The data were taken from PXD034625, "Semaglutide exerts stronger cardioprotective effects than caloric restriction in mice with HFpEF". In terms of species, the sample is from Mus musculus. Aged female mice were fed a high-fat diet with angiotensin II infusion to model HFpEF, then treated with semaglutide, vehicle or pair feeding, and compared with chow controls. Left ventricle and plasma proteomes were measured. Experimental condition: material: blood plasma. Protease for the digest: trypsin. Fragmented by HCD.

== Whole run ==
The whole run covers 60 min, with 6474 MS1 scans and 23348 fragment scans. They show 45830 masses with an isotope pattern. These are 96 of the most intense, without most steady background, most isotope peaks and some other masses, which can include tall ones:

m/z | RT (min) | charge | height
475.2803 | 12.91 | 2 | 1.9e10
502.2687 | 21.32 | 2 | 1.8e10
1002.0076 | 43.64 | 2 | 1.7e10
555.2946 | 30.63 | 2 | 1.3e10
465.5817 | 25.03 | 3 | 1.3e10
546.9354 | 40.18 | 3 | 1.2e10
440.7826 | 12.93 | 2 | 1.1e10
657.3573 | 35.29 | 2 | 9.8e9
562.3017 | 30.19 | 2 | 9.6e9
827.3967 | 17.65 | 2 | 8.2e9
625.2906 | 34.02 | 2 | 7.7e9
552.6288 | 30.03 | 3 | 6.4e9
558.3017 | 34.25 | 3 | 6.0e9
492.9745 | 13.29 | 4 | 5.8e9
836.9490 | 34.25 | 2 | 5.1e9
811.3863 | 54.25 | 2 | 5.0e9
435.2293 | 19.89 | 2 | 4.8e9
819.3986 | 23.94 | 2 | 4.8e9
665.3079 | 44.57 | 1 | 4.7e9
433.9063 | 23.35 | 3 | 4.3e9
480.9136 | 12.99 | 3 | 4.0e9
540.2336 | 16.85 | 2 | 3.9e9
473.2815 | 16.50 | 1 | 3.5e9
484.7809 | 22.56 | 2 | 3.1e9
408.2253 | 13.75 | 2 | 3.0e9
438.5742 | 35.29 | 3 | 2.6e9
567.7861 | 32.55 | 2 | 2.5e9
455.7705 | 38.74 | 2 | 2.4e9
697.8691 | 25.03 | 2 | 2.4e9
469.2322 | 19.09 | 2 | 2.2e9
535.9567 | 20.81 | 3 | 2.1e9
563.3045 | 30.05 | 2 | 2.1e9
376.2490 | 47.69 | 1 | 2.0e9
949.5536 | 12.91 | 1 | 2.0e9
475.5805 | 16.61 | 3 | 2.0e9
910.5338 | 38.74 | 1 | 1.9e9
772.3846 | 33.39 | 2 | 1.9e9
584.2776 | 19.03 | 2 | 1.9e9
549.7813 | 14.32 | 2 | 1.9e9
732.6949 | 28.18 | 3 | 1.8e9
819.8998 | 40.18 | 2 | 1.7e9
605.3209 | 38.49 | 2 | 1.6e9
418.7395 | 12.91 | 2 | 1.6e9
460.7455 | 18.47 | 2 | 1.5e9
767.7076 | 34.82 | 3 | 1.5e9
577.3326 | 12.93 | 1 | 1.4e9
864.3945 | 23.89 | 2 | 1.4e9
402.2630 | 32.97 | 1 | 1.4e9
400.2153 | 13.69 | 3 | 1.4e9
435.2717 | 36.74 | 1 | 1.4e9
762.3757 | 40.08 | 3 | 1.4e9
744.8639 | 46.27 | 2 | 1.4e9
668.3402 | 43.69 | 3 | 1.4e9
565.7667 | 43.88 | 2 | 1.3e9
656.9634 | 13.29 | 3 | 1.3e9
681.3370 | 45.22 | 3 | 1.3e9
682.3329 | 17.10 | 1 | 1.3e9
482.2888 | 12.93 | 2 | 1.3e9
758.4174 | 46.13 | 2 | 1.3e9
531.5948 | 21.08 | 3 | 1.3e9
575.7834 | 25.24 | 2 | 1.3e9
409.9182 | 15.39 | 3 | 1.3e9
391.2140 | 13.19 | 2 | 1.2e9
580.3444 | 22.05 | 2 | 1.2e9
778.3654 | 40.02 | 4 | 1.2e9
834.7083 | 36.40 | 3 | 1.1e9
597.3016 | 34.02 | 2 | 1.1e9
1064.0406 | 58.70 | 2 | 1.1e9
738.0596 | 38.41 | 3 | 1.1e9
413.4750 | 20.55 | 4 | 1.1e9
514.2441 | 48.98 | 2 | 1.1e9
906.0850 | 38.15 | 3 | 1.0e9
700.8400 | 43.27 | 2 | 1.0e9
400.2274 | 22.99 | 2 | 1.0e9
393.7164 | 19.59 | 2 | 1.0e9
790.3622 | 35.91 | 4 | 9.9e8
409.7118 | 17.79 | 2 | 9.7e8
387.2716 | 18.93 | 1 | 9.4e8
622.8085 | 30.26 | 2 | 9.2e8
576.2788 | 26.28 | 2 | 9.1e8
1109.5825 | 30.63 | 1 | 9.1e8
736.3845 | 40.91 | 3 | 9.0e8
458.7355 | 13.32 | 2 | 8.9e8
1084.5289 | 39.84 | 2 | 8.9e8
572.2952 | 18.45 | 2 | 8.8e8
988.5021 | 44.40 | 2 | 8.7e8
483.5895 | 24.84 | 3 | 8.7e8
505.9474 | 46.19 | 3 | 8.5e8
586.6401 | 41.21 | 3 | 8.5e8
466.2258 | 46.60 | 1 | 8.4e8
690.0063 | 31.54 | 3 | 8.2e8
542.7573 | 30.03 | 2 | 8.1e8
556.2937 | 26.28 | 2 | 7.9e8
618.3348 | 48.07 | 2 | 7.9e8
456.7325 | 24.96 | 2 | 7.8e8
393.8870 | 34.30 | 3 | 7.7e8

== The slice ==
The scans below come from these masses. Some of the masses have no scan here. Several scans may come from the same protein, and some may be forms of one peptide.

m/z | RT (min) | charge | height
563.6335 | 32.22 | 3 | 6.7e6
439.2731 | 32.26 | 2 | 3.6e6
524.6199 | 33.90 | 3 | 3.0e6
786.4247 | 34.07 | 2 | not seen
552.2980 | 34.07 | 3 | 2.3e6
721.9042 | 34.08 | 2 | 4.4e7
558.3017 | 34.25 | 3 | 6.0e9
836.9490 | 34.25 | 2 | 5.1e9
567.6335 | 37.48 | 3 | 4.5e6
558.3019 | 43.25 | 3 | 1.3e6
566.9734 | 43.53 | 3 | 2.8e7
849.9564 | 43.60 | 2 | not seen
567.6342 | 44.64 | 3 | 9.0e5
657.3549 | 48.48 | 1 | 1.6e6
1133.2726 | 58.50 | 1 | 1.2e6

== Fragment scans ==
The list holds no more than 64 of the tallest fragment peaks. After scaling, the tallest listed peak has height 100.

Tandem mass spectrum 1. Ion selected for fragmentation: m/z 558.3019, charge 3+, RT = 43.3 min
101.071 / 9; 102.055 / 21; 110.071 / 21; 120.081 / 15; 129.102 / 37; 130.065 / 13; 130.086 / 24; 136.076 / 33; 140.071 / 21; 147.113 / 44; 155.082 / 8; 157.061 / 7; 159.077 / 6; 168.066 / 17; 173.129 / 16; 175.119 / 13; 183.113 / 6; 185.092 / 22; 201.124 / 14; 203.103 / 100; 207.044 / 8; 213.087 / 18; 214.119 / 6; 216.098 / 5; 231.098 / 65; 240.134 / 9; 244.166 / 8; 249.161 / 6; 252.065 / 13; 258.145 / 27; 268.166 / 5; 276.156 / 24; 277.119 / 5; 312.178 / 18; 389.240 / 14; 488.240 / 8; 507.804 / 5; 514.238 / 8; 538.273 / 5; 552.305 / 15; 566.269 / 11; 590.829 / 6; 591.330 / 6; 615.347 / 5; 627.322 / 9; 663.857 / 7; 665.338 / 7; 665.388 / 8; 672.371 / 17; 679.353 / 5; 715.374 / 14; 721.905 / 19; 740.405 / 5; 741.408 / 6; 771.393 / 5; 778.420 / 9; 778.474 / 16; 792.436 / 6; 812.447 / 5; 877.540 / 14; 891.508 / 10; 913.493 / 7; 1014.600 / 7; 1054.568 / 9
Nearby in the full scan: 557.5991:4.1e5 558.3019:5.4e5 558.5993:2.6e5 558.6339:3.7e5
What it could be:
  TEVNTNHVLIYIEK (99%)
Source protein: Pregnancy zone protein (Pzp, Q61838)
Assigned peaks: a2 at 203.103; b2 at 231.098; y1 at 147.113; y1-H2O at 129.102; imm(Y) at 136.076; y2-H2O at 258.145; y1-NH3 at 130.086; y2 at 276.156; imm(H) at 110.071; imm(E) at 102.055; y12++ at 721.905; b2-H2O at 213.087; y11++ at 672.371; y6 at 778.474; y4 at 552.305; y3 at 389.240; y7 at 877.540; y5 at 665.388; y8 at 1014.600; y11-NH3++ at 663.857; VN internal at 214.119; y10++ at 615.347; y8++ at 507.804; NT internal at 216.098

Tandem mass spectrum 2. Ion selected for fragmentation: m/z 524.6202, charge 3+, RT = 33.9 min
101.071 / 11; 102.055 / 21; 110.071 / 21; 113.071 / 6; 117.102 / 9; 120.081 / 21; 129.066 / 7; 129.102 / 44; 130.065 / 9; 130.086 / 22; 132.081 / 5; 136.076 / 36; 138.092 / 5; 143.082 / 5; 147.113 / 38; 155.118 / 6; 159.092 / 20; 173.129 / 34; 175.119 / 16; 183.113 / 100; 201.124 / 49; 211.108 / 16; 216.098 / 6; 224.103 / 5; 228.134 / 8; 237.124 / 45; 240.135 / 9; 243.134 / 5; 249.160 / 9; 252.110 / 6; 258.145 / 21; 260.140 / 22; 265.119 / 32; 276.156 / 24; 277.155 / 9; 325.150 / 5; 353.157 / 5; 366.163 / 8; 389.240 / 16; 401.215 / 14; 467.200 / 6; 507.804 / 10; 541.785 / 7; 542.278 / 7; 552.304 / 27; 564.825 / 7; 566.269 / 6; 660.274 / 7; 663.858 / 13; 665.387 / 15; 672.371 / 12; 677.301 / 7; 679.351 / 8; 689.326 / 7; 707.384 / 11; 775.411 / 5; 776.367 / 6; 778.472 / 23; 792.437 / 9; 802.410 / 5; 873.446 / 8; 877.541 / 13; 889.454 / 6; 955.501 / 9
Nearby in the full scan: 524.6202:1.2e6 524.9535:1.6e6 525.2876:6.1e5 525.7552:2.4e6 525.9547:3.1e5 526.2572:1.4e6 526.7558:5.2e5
Against scan 1, the neutral mass is about 101.05 Da lighter. Recurring here: scan 1's y2, y3, y4, y5, y6, y7, y8++ and y11++. Moved by the same mass, divided by the ion's charge: that scan's y10++ to 564.825 (y9++ here).
What it could be:
  EVNTNHVLIYIEK (99%)
Source protein: Pregnancy zone protein (Pzp, Q61838)
Assigned peaks: a2 at 201.124; y1-H2O at 129.102; y1 at 147.113; imm(Y) at 136.076; y4 at 552.304; y2 at 276.156; y6 at 778.472; y1-NH3 at 130.086; y2-H2O at 258.145; imm(H) at 110.071; a1 at 102.055; b2-H2O at 211.108; y3 at 389.240; y5 at 665.387; y7 at 877.541; y11-NH3++ at 663.858; y11++ at 672.371; y8++ at 507.804; IY-CO internal at 249.160; IY internal at 277.155; b6-H2O at 677.301; y9++ at 564.825; b7-H2O at 776.367; NTNH internal at 467.200; NH internal at 252.110; NT internal at 216.098; b8-H2O at 889.454; b3-H2O at 325.150; IE internal at 243.134; TNH internal at 353.157

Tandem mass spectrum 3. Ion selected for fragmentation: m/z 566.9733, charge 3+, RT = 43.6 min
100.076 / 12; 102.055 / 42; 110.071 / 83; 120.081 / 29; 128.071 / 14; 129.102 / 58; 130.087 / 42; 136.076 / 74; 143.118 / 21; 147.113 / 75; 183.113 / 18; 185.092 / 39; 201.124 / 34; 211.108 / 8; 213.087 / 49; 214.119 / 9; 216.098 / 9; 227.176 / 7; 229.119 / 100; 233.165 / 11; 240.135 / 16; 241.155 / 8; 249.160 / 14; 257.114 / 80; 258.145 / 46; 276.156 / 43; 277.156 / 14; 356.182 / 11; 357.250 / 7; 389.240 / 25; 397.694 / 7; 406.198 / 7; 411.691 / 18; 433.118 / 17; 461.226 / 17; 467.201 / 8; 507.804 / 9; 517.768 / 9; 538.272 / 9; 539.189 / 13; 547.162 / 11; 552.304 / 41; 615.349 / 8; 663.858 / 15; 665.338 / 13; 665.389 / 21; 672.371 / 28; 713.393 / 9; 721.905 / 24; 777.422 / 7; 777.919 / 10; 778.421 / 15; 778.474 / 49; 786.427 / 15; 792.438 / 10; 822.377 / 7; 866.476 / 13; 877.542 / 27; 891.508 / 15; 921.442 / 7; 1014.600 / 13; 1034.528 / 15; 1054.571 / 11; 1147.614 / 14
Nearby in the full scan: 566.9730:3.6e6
Relative to scan 1, this peptide measures about 26.01 Da heavier. The peaks in common include that scan's y5, y6, y7, y8, y8++, y10++, y11++ and y12++. Moved by the same mass: scan 1's b2 to 257.114.
What it could be:
  (+26)-TEVNTNHVLIYIEK (75%)
  anything else (25%)
Source protein: Pregnancy zone protein (Pzp, Q61838), if the peptide is right
Assigned peaks: a2 at 229.119; imm(H) at 110.071; b2 at 257.114; y1 at 147.113; imm(Y) at 136.076; y1-H2O at 129.102; y6 at 778.474; y2-H2O at 258.145; y2 at 276.156; y1-NH3 at 130.087; imm(E) at 102.055; y4 at 552.304; y11++ at 672.371; y7 at 877.542; y3 at 389.240; y12++ at 721.905; y5 at 665.389; b7++ at 411.691; b8++ at 461.226; b9 at 1034.528; y13++ at 786.427; y11-NH3++ at 663.858; y13-NH3++ 13C at 778.421; b1 at 128.071; b10 at 1147.614; IY internal at 277.156; IY-CO internal at 249.160; y8 at 1014.600; a1 at 100.076; b3 at 356.182; y13-NH3++ at 777.919; y8++ at 507.804; y12-NH3++ at 713.393; NT internal at 216.098; b9++ at 517.768; VN internal at 214.119; NTNH internal at 467.201; y10++ at 615.349; b8 at 921.442; LI internal at 227.176; b7 at 822.377; y13-H2O++ at 777.422; YIE internal at 406.198

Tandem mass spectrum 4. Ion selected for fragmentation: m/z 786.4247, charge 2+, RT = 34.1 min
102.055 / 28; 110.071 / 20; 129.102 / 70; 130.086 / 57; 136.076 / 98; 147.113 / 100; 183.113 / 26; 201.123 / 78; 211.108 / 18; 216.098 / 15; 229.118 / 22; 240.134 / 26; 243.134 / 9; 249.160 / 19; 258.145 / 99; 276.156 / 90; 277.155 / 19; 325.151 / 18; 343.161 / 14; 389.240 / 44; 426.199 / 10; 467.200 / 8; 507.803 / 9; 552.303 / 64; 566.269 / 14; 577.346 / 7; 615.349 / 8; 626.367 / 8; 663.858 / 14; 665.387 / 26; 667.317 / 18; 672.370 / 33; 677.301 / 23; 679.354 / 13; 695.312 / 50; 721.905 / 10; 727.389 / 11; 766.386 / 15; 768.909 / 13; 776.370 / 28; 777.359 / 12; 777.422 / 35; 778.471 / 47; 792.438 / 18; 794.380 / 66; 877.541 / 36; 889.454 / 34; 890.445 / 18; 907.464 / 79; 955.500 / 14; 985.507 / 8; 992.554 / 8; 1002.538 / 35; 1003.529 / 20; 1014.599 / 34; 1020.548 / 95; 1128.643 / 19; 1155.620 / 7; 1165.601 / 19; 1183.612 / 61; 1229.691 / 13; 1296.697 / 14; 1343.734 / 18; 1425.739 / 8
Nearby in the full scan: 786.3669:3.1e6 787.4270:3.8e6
Same neutral mass as scan 2, in a different charge state and at about the same time. Shared peaks include scan 2's y2, y3, y4, y5, y6, y7, y8++ and y11++.
What it could be:
  EVNTNHVLIYIEK (99%)
Source protein: Pregnancy zone protein (Pzp, Q61838)
Assigned peaks: y1 at 147.113; y2-H2O at 258.145; imm(Y) at 136.076; b9 at 1020.548; y2 at 276.156; b8 at 907.464; a2 at 201.123; y1-H2O at 129.102; b7 at 794.380; y4 at 552.303; b10 at 1183.612; y1-NH3 at 130.086; b6 at 695.312; y6 at 778.471; y3 at 389.240; y7 at 877.541; precursor-H2O++ at 777.422; b9-H2O at 1002.538; b8-H2O at 889.454; y8 at 1014.599; y11++ at 672.370; a1 at 102.055; b7-H2O at 776.370; y5 at 665.387; b6-H2O at 677.301; b2 at 229.118; b9-NH3 at 1003.529; imm(H) at 110.071; IY-CO internal at 249.160; b10-H2O at 1165.601; y9 at 1128.643; IY internal at 277.155; b8-NH3 at 890.445; b3-H2O at 325.151; b2-H2O at 211.108; a6 at 667.317; y11 at 1343.734; NT internal at 216.098; a7 at 766.386; b11 at 1296.697; b3 at 343.161; y11-NH3++ at 663.858; y10 at 1229.691; b7-NH3 at 777.359; y12++ at 721.905; b4-H2O at 426.199; IE internal at 243.134; y8++ at 507.803; a9 at 992.554; y10++ at 615.349; NTNH internal at 467.200; b12 at 1425.739; a10 at 1155.620

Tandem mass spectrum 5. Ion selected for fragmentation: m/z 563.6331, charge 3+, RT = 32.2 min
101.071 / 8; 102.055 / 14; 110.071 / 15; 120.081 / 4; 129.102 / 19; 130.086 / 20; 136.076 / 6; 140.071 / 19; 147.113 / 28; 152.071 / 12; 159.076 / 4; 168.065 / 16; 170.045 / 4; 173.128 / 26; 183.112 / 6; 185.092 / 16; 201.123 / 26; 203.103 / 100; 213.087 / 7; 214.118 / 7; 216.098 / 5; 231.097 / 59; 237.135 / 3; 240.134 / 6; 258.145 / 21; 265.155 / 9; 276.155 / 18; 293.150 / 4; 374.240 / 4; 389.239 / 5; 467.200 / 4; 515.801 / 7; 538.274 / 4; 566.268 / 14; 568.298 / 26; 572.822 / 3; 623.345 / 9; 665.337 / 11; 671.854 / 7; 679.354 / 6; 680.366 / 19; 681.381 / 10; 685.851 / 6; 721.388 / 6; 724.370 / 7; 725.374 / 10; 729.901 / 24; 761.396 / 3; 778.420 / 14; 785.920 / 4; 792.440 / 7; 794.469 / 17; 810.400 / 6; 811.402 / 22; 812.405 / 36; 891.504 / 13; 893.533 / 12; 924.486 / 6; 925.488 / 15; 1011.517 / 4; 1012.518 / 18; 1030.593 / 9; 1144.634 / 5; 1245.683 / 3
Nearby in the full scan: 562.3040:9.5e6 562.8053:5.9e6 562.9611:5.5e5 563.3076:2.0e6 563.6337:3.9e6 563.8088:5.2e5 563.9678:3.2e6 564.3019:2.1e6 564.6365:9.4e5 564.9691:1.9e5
What it could be: no peptide assigned

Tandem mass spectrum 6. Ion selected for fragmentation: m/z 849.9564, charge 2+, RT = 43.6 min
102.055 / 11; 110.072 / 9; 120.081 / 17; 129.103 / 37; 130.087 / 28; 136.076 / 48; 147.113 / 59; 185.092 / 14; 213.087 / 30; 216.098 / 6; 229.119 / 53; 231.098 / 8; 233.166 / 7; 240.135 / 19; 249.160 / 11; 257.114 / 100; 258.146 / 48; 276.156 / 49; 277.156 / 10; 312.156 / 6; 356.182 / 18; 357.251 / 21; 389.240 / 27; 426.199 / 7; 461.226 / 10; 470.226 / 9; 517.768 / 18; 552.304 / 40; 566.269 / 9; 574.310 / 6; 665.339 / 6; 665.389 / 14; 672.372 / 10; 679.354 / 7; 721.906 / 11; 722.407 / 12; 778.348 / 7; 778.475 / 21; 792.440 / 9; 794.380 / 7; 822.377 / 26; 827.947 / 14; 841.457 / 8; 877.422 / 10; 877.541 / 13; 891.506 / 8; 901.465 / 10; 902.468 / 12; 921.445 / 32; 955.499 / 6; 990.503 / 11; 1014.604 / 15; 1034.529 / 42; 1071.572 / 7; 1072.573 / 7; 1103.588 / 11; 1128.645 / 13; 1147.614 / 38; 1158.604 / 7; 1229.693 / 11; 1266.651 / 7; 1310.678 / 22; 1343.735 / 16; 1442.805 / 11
Compared with scan 1, this peptide measures about 26.01 Da heavier. Recurring here: scan 1's y3, y4, y5, y6, y7, y8, y11++ and y12++. Shifted by that mass: scan 1's b2 to 257.114.
What it could be:
  (+26)-TEVNTNHVLIYIEK (75%)
  anything else (25%)
Source protein: Pregnancy zone protein (Pzp, Q61838), if the peptide is right
Assigned peaks: b2 at 257.114; y1 at 147.113; a2 at 229.119; y2 at 276.156; y2-H2O at 258.146; imm(Y) at 136.076; b9 at 1034.529; y4 at 552.304; b10 at 1147.614; y1-H2O at 129.103; b8 at 921.445; y1-NH3 at 130.087; y3 at 389.240; b7 at 822.377; b11 at 1310.678; y6 at 778.475; b3 at 356.182; b9++ at 517.768; y11 at 1343.735; y8 at 1014.604; y5 at 665.389; y7 at 877.541; y9 at 1128.645; y12++ 13C at 722.407; y10 at 1229.693; y12 at 1442.805; IY-CO internal at 249.160; imm(E) at 102.055; y12++ at 721.906; IY internal at 277.156; y11++ at 672.372; b8++ at 461.226; imm(H) at 110.072; b4 at 470.226; a7 at 794.380; b10++ at 574.310; NT internal at 216.098

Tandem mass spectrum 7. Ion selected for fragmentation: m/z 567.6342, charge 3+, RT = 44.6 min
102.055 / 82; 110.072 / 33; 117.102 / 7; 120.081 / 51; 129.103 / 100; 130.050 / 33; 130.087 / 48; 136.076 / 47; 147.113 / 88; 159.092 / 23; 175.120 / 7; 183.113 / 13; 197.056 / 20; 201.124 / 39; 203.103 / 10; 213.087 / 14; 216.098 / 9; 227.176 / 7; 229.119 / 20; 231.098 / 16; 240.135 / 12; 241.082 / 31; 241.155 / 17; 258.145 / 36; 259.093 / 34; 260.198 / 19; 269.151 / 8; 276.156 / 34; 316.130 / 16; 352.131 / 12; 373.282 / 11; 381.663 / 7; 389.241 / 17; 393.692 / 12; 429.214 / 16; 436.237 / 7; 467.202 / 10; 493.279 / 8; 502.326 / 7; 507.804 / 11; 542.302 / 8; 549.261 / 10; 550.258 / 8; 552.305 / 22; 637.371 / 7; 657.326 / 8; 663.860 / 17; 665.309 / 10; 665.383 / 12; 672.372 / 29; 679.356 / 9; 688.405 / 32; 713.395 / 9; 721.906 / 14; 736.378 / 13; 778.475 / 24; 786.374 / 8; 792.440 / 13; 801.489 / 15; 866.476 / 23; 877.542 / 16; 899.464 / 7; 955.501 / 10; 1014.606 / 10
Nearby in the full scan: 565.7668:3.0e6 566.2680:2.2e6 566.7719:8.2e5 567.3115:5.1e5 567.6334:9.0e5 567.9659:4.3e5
Against scan 1, the neutral mass is about 28.00 Da heavier. Shared peaks include scan 1's y4, y5, y6, y7, y8, y8++, y11++ and y12++. Shifted by that mass: scan 1's b2 to 259.093.
What it could be:
  (fo)-TEVNTNHVLIYIEK (85%)
  T(fo)EVNTNHVLIYIEK (5%)
Source protein: Pregnancy zone protein (Pzp, Q61838)
Assigned peaks, assuming the first: y1-H2O at 129.103; y1 at 147.113; a1 at 102.055; y1-NH3 at 130.087; imm(Y) at 136.076; EV-CO internal at 201.124; y2-H2O at 258.145; b2 at 259.093; y2 at 276.156; imm(H) at 110.072; b1 at 130.050; b2-H2O at 241.082; y11++ at 672.372; y6 at 778.475; y4 at 552.305; EV internal at 229.119; y11-NH3++ at 663.860; y3 at 389.241; a2 at 231.098; y7 at 877.542; y12++ at 721.906; y5 at 665.383; y8++ at 507.804; y8 at 1014.606; NTNH internal at 467.202; y12-NH3++ at 713.395; NT internal at 216.098; LI internal at 227.176

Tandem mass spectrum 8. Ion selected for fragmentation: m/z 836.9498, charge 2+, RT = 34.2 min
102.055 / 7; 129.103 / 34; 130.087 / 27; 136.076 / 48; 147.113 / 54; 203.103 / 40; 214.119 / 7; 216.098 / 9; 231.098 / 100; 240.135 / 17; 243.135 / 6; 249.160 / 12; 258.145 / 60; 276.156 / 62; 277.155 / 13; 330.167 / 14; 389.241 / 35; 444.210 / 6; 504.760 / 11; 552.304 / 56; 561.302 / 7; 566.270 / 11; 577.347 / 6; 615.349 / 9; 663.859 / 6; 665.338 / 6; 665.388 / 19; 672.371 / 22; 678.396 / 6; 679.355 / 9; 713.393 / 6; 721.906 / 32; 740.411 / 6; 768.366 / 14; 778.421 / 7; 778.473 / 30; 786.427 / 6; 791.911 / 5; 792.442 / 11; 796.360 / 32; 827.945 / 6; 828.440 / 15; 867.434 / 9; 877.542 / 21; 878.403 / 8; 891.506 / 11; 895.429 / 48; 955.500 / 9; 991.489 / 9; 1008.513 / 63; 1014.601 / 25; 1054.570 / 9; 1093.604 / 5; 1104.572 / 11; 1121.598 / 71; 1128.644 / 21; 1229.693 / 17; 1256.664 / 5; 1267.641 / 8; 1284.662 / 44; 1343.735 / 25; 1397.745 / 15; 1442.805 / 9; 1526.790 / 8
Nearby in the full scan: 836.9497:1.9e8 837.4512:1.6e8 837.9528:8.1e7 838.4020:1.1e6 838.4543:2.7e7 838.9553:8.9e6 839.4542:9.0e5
The same neutral mass as scan 1, at another charge, but 9 min earlier. The peaks in common include that scan's y4, y5, y6, y7, y8, y10++, y11++ and y12++.
What it could be:
  TEVNTNHVLIYIEK (99%)
Source protein: Pregnancy zone protein (Pzp, Q61838)
Assigned peaks: b2 at 231.098; b10 at 1121.598; b9 at 1008.513; y2 at 276.156; y2-H2O at 258.145; y4 at 552.304; y1 at 147.113; imm(Y) at 136.076; b8 at 895.429; b11 at 1284.662; a2 at 203.103; y3 at 389.241; y1-H2O at 129.103; b7 at 796.360; y12++ at 721.906; y6 at 778.473; y1-NH3 at 130.087; y11 at 1343.735; y8 at 1014.601; y11++ at 672.371; y7 at 877.542; y9 at 1128.644; y5 at 665.388; y10 at 1229.693; precursor-NH3++ at 828.440; b12 at 1397.745; b3 at 330.167; a7 at 768.366; IY internal at 277.155; IY-CO internal at 249.160; b10-NH3 at 1104.572; b9++ at 504.760; y12 at 1442.805; a8 at 867.434; b9-NH3 at 991.489; NT internal at 216.098; y10++ at 615.349; b13 at 1526.790; b8-NH3 at 878.403; b11-NH3 at 1267.641; imm(E) at 102.055; b10++ at 561.302; VN internal at 214.119; b4 at 444.210; precursor-H2O++ at 827.945; IE internal at 243.135; y13++ at 786.427; y11-NH3++ at 663.859; y12-NH3++ at 713.393; a10 at 1093.604; a11 at 1256.664

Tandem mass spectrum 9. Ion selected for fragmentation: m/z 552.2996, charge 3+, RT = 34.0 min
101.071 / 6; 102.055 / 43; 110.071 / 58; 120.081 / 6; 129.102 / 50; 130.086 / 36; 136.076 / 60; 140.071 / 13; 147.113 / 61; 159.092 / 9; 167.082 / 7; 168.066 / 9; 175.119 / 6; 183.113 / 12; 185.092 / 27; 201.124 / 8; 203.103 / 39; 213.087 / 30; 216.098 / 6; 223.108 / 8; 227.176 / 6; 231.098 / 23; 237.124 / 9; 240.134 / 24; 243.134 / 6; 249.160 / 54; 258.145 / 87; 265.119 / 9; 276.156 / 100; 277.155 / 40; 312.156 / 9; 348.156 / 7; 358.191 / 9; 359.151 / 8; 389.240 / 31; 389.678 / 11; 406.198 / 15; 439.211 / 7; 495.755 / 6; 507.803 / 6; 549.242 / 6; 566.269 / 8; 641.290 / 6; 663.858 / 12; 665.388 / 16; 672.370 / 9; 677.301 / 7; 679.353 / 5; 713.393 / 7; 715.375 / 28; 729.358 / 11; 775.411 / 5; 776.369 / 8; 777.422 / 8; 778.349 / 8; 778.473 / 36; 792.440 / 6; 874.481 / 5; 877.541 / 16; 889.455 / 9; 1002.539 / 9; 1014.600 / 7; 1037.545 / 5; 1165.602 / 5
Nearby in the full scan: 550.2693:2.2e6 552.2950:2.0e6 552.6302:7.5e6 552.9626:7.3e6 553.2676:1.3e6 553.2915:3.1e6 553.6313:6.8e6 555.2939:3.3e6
What it could be:
  TEVNT(-h2o)NHVLIYIEK (45%)
  TE(-h2o)VNTNHVLIYIEK (25%)
  T(-h2o)EVNTNHVLIYIEK (5%)
  anything else (25%)
Source protein: Pregnancy zone protein (Pzp, Q61838), if the peptide is right
Assigned peaks, assuming the first: y2 at 276.156; y2-H2O at 258.145; y1 at 147.113; imm(Y) at 136.076; imm(H) at 110.071; IY-CO internal at 249.160; y1-H2O at 129.102; imm(E) at 102.055; IY internal at 277.155; a2 at 203.103; y1-NH3 at 130.086; y6 at 778.473; y3 at 389.240; b2-H2O at 213.087; b2 at 231.098; y7 at 877.541; y5 at 665.388; YIE internal at 406.198; b7++ at 389.678; b3-H2O at 312.156; b7 at 778.349; y13++ at 777.422; y8 at 1014.600; b8++ at 439.211; b9++ at 495.755; y8++ at 507.803; IE internal at 243.134; LI internal at 227.176; b6 at 641.290

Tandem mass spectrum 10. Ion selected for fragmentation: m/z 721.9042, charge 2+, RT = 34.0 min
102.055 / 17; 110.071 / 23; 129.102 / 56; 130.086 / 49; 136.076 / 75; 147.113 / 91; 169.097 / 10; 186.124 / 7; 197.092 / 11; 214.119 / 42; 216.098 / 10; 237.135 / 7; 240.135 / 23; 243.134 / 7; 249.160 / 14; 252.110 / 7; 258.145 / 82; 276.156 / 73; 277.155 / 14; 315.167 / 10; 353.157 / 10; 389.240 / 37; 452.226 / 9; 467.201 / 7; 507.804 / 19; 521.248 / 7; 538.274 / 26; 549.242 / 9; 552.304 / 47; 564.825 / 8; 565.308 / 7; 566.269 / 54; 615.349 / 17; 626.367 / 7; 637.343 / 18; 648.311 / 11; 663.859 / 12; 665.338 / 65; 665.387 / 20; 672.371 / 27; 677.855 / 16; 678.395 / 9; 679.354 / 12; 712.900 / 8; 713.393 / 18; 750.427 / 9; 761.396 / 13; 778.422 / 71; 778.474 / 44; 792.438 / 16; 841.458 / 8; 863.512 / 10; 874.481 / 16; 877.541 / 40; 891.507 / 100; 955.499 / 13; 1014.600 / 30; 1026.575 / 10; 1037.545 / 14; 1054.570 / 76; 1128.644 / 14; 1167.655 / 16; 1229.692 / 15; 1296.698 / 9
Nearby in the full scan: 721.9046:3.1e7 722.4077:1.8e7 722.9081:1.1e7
Relative to scan 4, the neutral mass is about 129.04 Da lighter. Recurring here: scan 4's y6, y7, y8, y8++, y9, y10, y10++ and y11++. Moved by the same mass: scan 4's b3 to 214.119 (b2 here), b6 to 566.269 (b5 here), b7 to 665.338 (b6 here), b8 to 778.422 (b7 here), b9 to 891.507 (b8 here).
What it could be:
  VNTNHVLIYIEK (99%)
Source protein: Pregnancy zone protein (Pzp, Q61838)
Assigned peaks: b8 at 891.507; y1 at 147.113; y2-H2O at 258.145; b9 at 1054.570; imm(Y) at 136.076; y2 at 276.156; b7 at 778.422; b6 at 665.338; y1-H2O at 129.102; b5 at 566.269; y1-NH3 at 130.086; y4 at 552.304; y6 at 778.474; b2 at 214.119; y7 at 877.541; y3 at 389.240; y8 at 1014.600; y11++ at 672.371; a5 at 538.274; imm(H) at 110.071; y5 at 665.387; y8++ at 507.804; precursor-NH3++ at 713.393; a6 at 637.343; imm(E) at 102.055; y10++ at 615.349; b8-NH3 at 874.481; b10 at 1167.655; y10 at 1229.692; b9-NH3 at 1037.545; y9 at 1128.644; IY internal at 277.155; IY-CO internal at 249.160; b7-NH3 at 761.396; y11-NH3++ at 663.859; b6-NH3 at 648.311; b2-NH3 at 197.092; TNH internal at 353.157; NT internal at 216.098; a9 at 1026.575; b3 at 315.167; a8 at 863.512; a7 at 750.427; b11 at 1296.698; TNHV internal at 452.226; b5-NH3 at 549.242; y9++ at 564.825; precursor-H2O++ at 712.900; HV internal at 237.135; IE internal at 243.134; NH internal at 252.110; NTNH internal at 467.201; a2 at 186.124

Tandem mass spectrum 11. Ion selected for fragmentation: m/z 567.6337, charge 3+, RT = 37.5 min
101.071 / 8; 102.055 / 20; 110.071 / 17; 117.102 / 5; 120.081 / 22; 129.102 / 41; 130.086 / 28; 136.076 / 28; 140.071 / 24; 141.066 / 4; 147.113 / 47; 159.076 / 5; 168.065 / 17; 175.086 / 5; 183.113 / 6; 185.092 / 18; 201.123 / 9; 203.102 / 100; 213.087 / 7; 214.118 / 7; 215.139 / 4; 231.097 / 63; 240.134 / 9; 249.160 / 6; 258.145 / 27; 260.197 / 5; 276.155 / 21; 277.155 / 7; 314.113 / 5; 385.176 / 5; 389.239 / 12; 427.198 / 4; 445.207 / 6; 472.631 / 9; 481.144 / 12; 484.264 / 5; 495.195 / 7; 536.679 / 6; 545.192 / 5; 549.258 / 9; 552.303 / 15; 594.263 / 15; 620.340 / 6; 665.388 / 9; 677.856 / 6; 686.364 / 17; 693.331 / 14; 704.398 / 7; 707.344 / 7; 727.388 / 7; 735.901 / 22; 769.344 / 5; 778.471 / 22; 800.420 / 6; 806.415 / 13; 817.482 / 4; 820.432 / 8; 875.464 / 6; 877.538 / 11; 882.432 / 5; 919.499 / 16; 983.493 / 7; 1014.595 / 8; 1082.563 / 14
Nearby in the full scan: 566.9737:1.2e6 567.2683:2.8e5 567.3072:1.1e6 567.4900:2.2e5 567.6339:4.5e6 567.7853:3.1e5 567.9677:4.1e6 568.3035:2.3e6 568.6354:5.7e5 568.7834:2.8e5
Same precursor as scan 7, but 7 min earlier. A modification may sit on another residue here, which would move the fragments between the two sites. Recurring here: scan 7's y1, y2, y3, y4, y5, y6, y7 and y8.
What it could be:
  TEVNT(fo)NHVLIYIEK (85%)
  anything else (15%)
Source protein: Pregnancy zone protein (Pzp, Q61838)
Assigned peaks: a2 at 203.102; b2 at 231.097; y1 at 147.113; y1-H2O at 129.102; imm(Y) at 136.076; y1-NH3 at 130.086; y2-H2O at 258.145; y6 at 778.471; y12++ at 735.901; y2 at 276.155; imm(E) at 102.055; y11++ at 686.364; imm(H) at 110.071; y4 at 552.303; y3 at 389.239; y7 at 877.538; y5 at 665.388; y8 at 1014.595; NT(fo)NH internal at 495.195; VN internal at 214.118; b2-H2O at 213.087; y12-NH3++ at 727.388; IY internal at 277.155; y13++ at 800.420; y11-NH3++ at 677.856; IY-CO internal at 249.160; y10-H2O++ at 620.340

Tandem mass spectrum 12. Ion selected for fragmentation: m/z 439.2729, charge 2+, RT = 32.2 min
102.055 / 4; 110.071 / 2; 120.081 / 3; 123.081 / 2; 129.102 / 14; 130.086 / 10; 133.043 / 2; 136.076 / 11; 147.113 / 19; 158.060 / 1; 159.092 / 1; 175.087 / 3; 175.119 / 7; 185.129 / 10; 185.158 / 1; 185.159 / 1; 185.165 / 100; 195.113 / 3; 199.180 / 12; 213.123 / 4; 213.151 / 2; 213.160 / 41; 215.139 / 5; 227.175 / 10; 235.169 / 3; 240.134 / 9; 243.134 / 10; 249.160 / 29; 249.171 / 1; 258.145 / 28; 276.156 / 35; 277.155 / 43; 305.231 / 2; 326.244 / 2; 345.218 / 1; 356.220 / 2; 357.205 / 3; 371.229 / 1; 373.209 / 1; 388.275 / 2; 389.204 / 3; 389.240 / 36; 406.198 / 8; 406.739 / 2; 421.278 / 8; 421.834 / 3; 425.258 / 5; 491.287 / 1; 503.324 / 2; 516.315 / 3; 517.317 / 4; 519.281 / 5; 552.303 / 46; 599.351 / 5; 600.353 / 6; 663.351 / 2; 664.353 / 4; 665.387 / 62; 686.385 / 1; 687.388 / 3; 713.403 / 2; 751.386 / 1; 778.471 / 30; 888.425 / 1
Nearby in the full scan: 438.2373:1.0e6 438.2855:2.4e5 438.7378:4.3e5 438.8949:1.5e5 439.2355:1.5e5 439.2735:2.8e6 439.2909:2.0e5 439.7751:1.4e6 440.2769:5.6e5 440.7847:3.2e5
Relative to scan 10, the neutral mass is about 565.26 Da lighter. Recurring here: scan 10's y1, y2, y3, y4, y5 and y6. Shifted by that mass: that scan's b7 to 213.160 (b2 here), b8 to 326.244 (b3 here).
What it could be:
  VLIYIEK (99%)
Source protein: Pregnancy zone protein (Pzp, Q61838)
Assigned peaks: a2 at 185.165; y5 at 665.387; y4 at 552.303; IY internal at 277.155; b2 at 213.160; y3 at 389.240; y2 at 276.156; y6 at 778.471; IY-CO internal at 249.160; y2-H2O at 258.145; y1 at 147.113; y1-H2O at 129.102; LI-CO internal at 199.180; imm(Y) at 136.076; LI internal at 227.175; IE internal at 243.134; y1-NH3 at 130.086; YIE internal at 406.198; IE-CO internal at 215.139; IYIE internal at 519.281; imm(E) at 102.055; b3 at 326.244; LIYI internal at 503.324; y3-H2O at 371.229

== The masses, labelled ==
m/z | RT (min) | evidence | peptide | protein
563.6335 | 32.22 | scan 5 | unassigned | -
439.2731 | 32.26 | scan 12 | VLIYIEK | Pzp
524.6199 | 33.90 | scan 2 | EVNTNHVLIYIEK | Pzp
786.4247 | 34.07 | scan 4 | EVNTNHVLIYIEK | Pzp
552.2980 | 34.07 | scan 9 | TEVNT(-h2o)NHVLIYIEK (only a guess) | Pzp, if the peptide is right
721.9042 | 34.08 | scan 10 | VNTNHVLIYIEK | Pzp
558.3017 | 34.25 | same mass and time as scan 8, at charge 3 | TEVNTNHVLIYIEK | Pzp
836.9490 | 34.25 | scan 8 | TEVNTNHVLIYIEK | Pzp
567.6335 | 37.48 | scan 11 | TEVNT(fo)NHVLIYIEK | Pzp
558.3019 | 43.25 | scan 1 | TEVNTNHVLIYIEK | Pzp
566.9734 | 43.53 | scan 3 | (+26)-TEVNTNHVLIYIEK (uncertain) | Pzp, if the peptide is right
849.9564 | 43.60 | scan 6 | (+26)-TEVNTNHVLIYIEK (uncertain) | Pzp, if the peptide is right
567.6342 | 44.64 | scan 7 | (fo)-TEVNTNHVLIYIEK (site uncertain) | Pzp
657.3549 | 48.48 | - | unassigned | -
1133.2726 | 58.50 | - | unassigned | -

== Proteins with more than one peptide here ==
- Scans 1, 2, 4, 7, 8, 10, 11 and 12: 4 peptides of Pregnancy zone protein (Pzp, Q61838). These scans cover residues 1427-1440 of its 1495 residues. Scans 3, 6 and 9 may belong here too.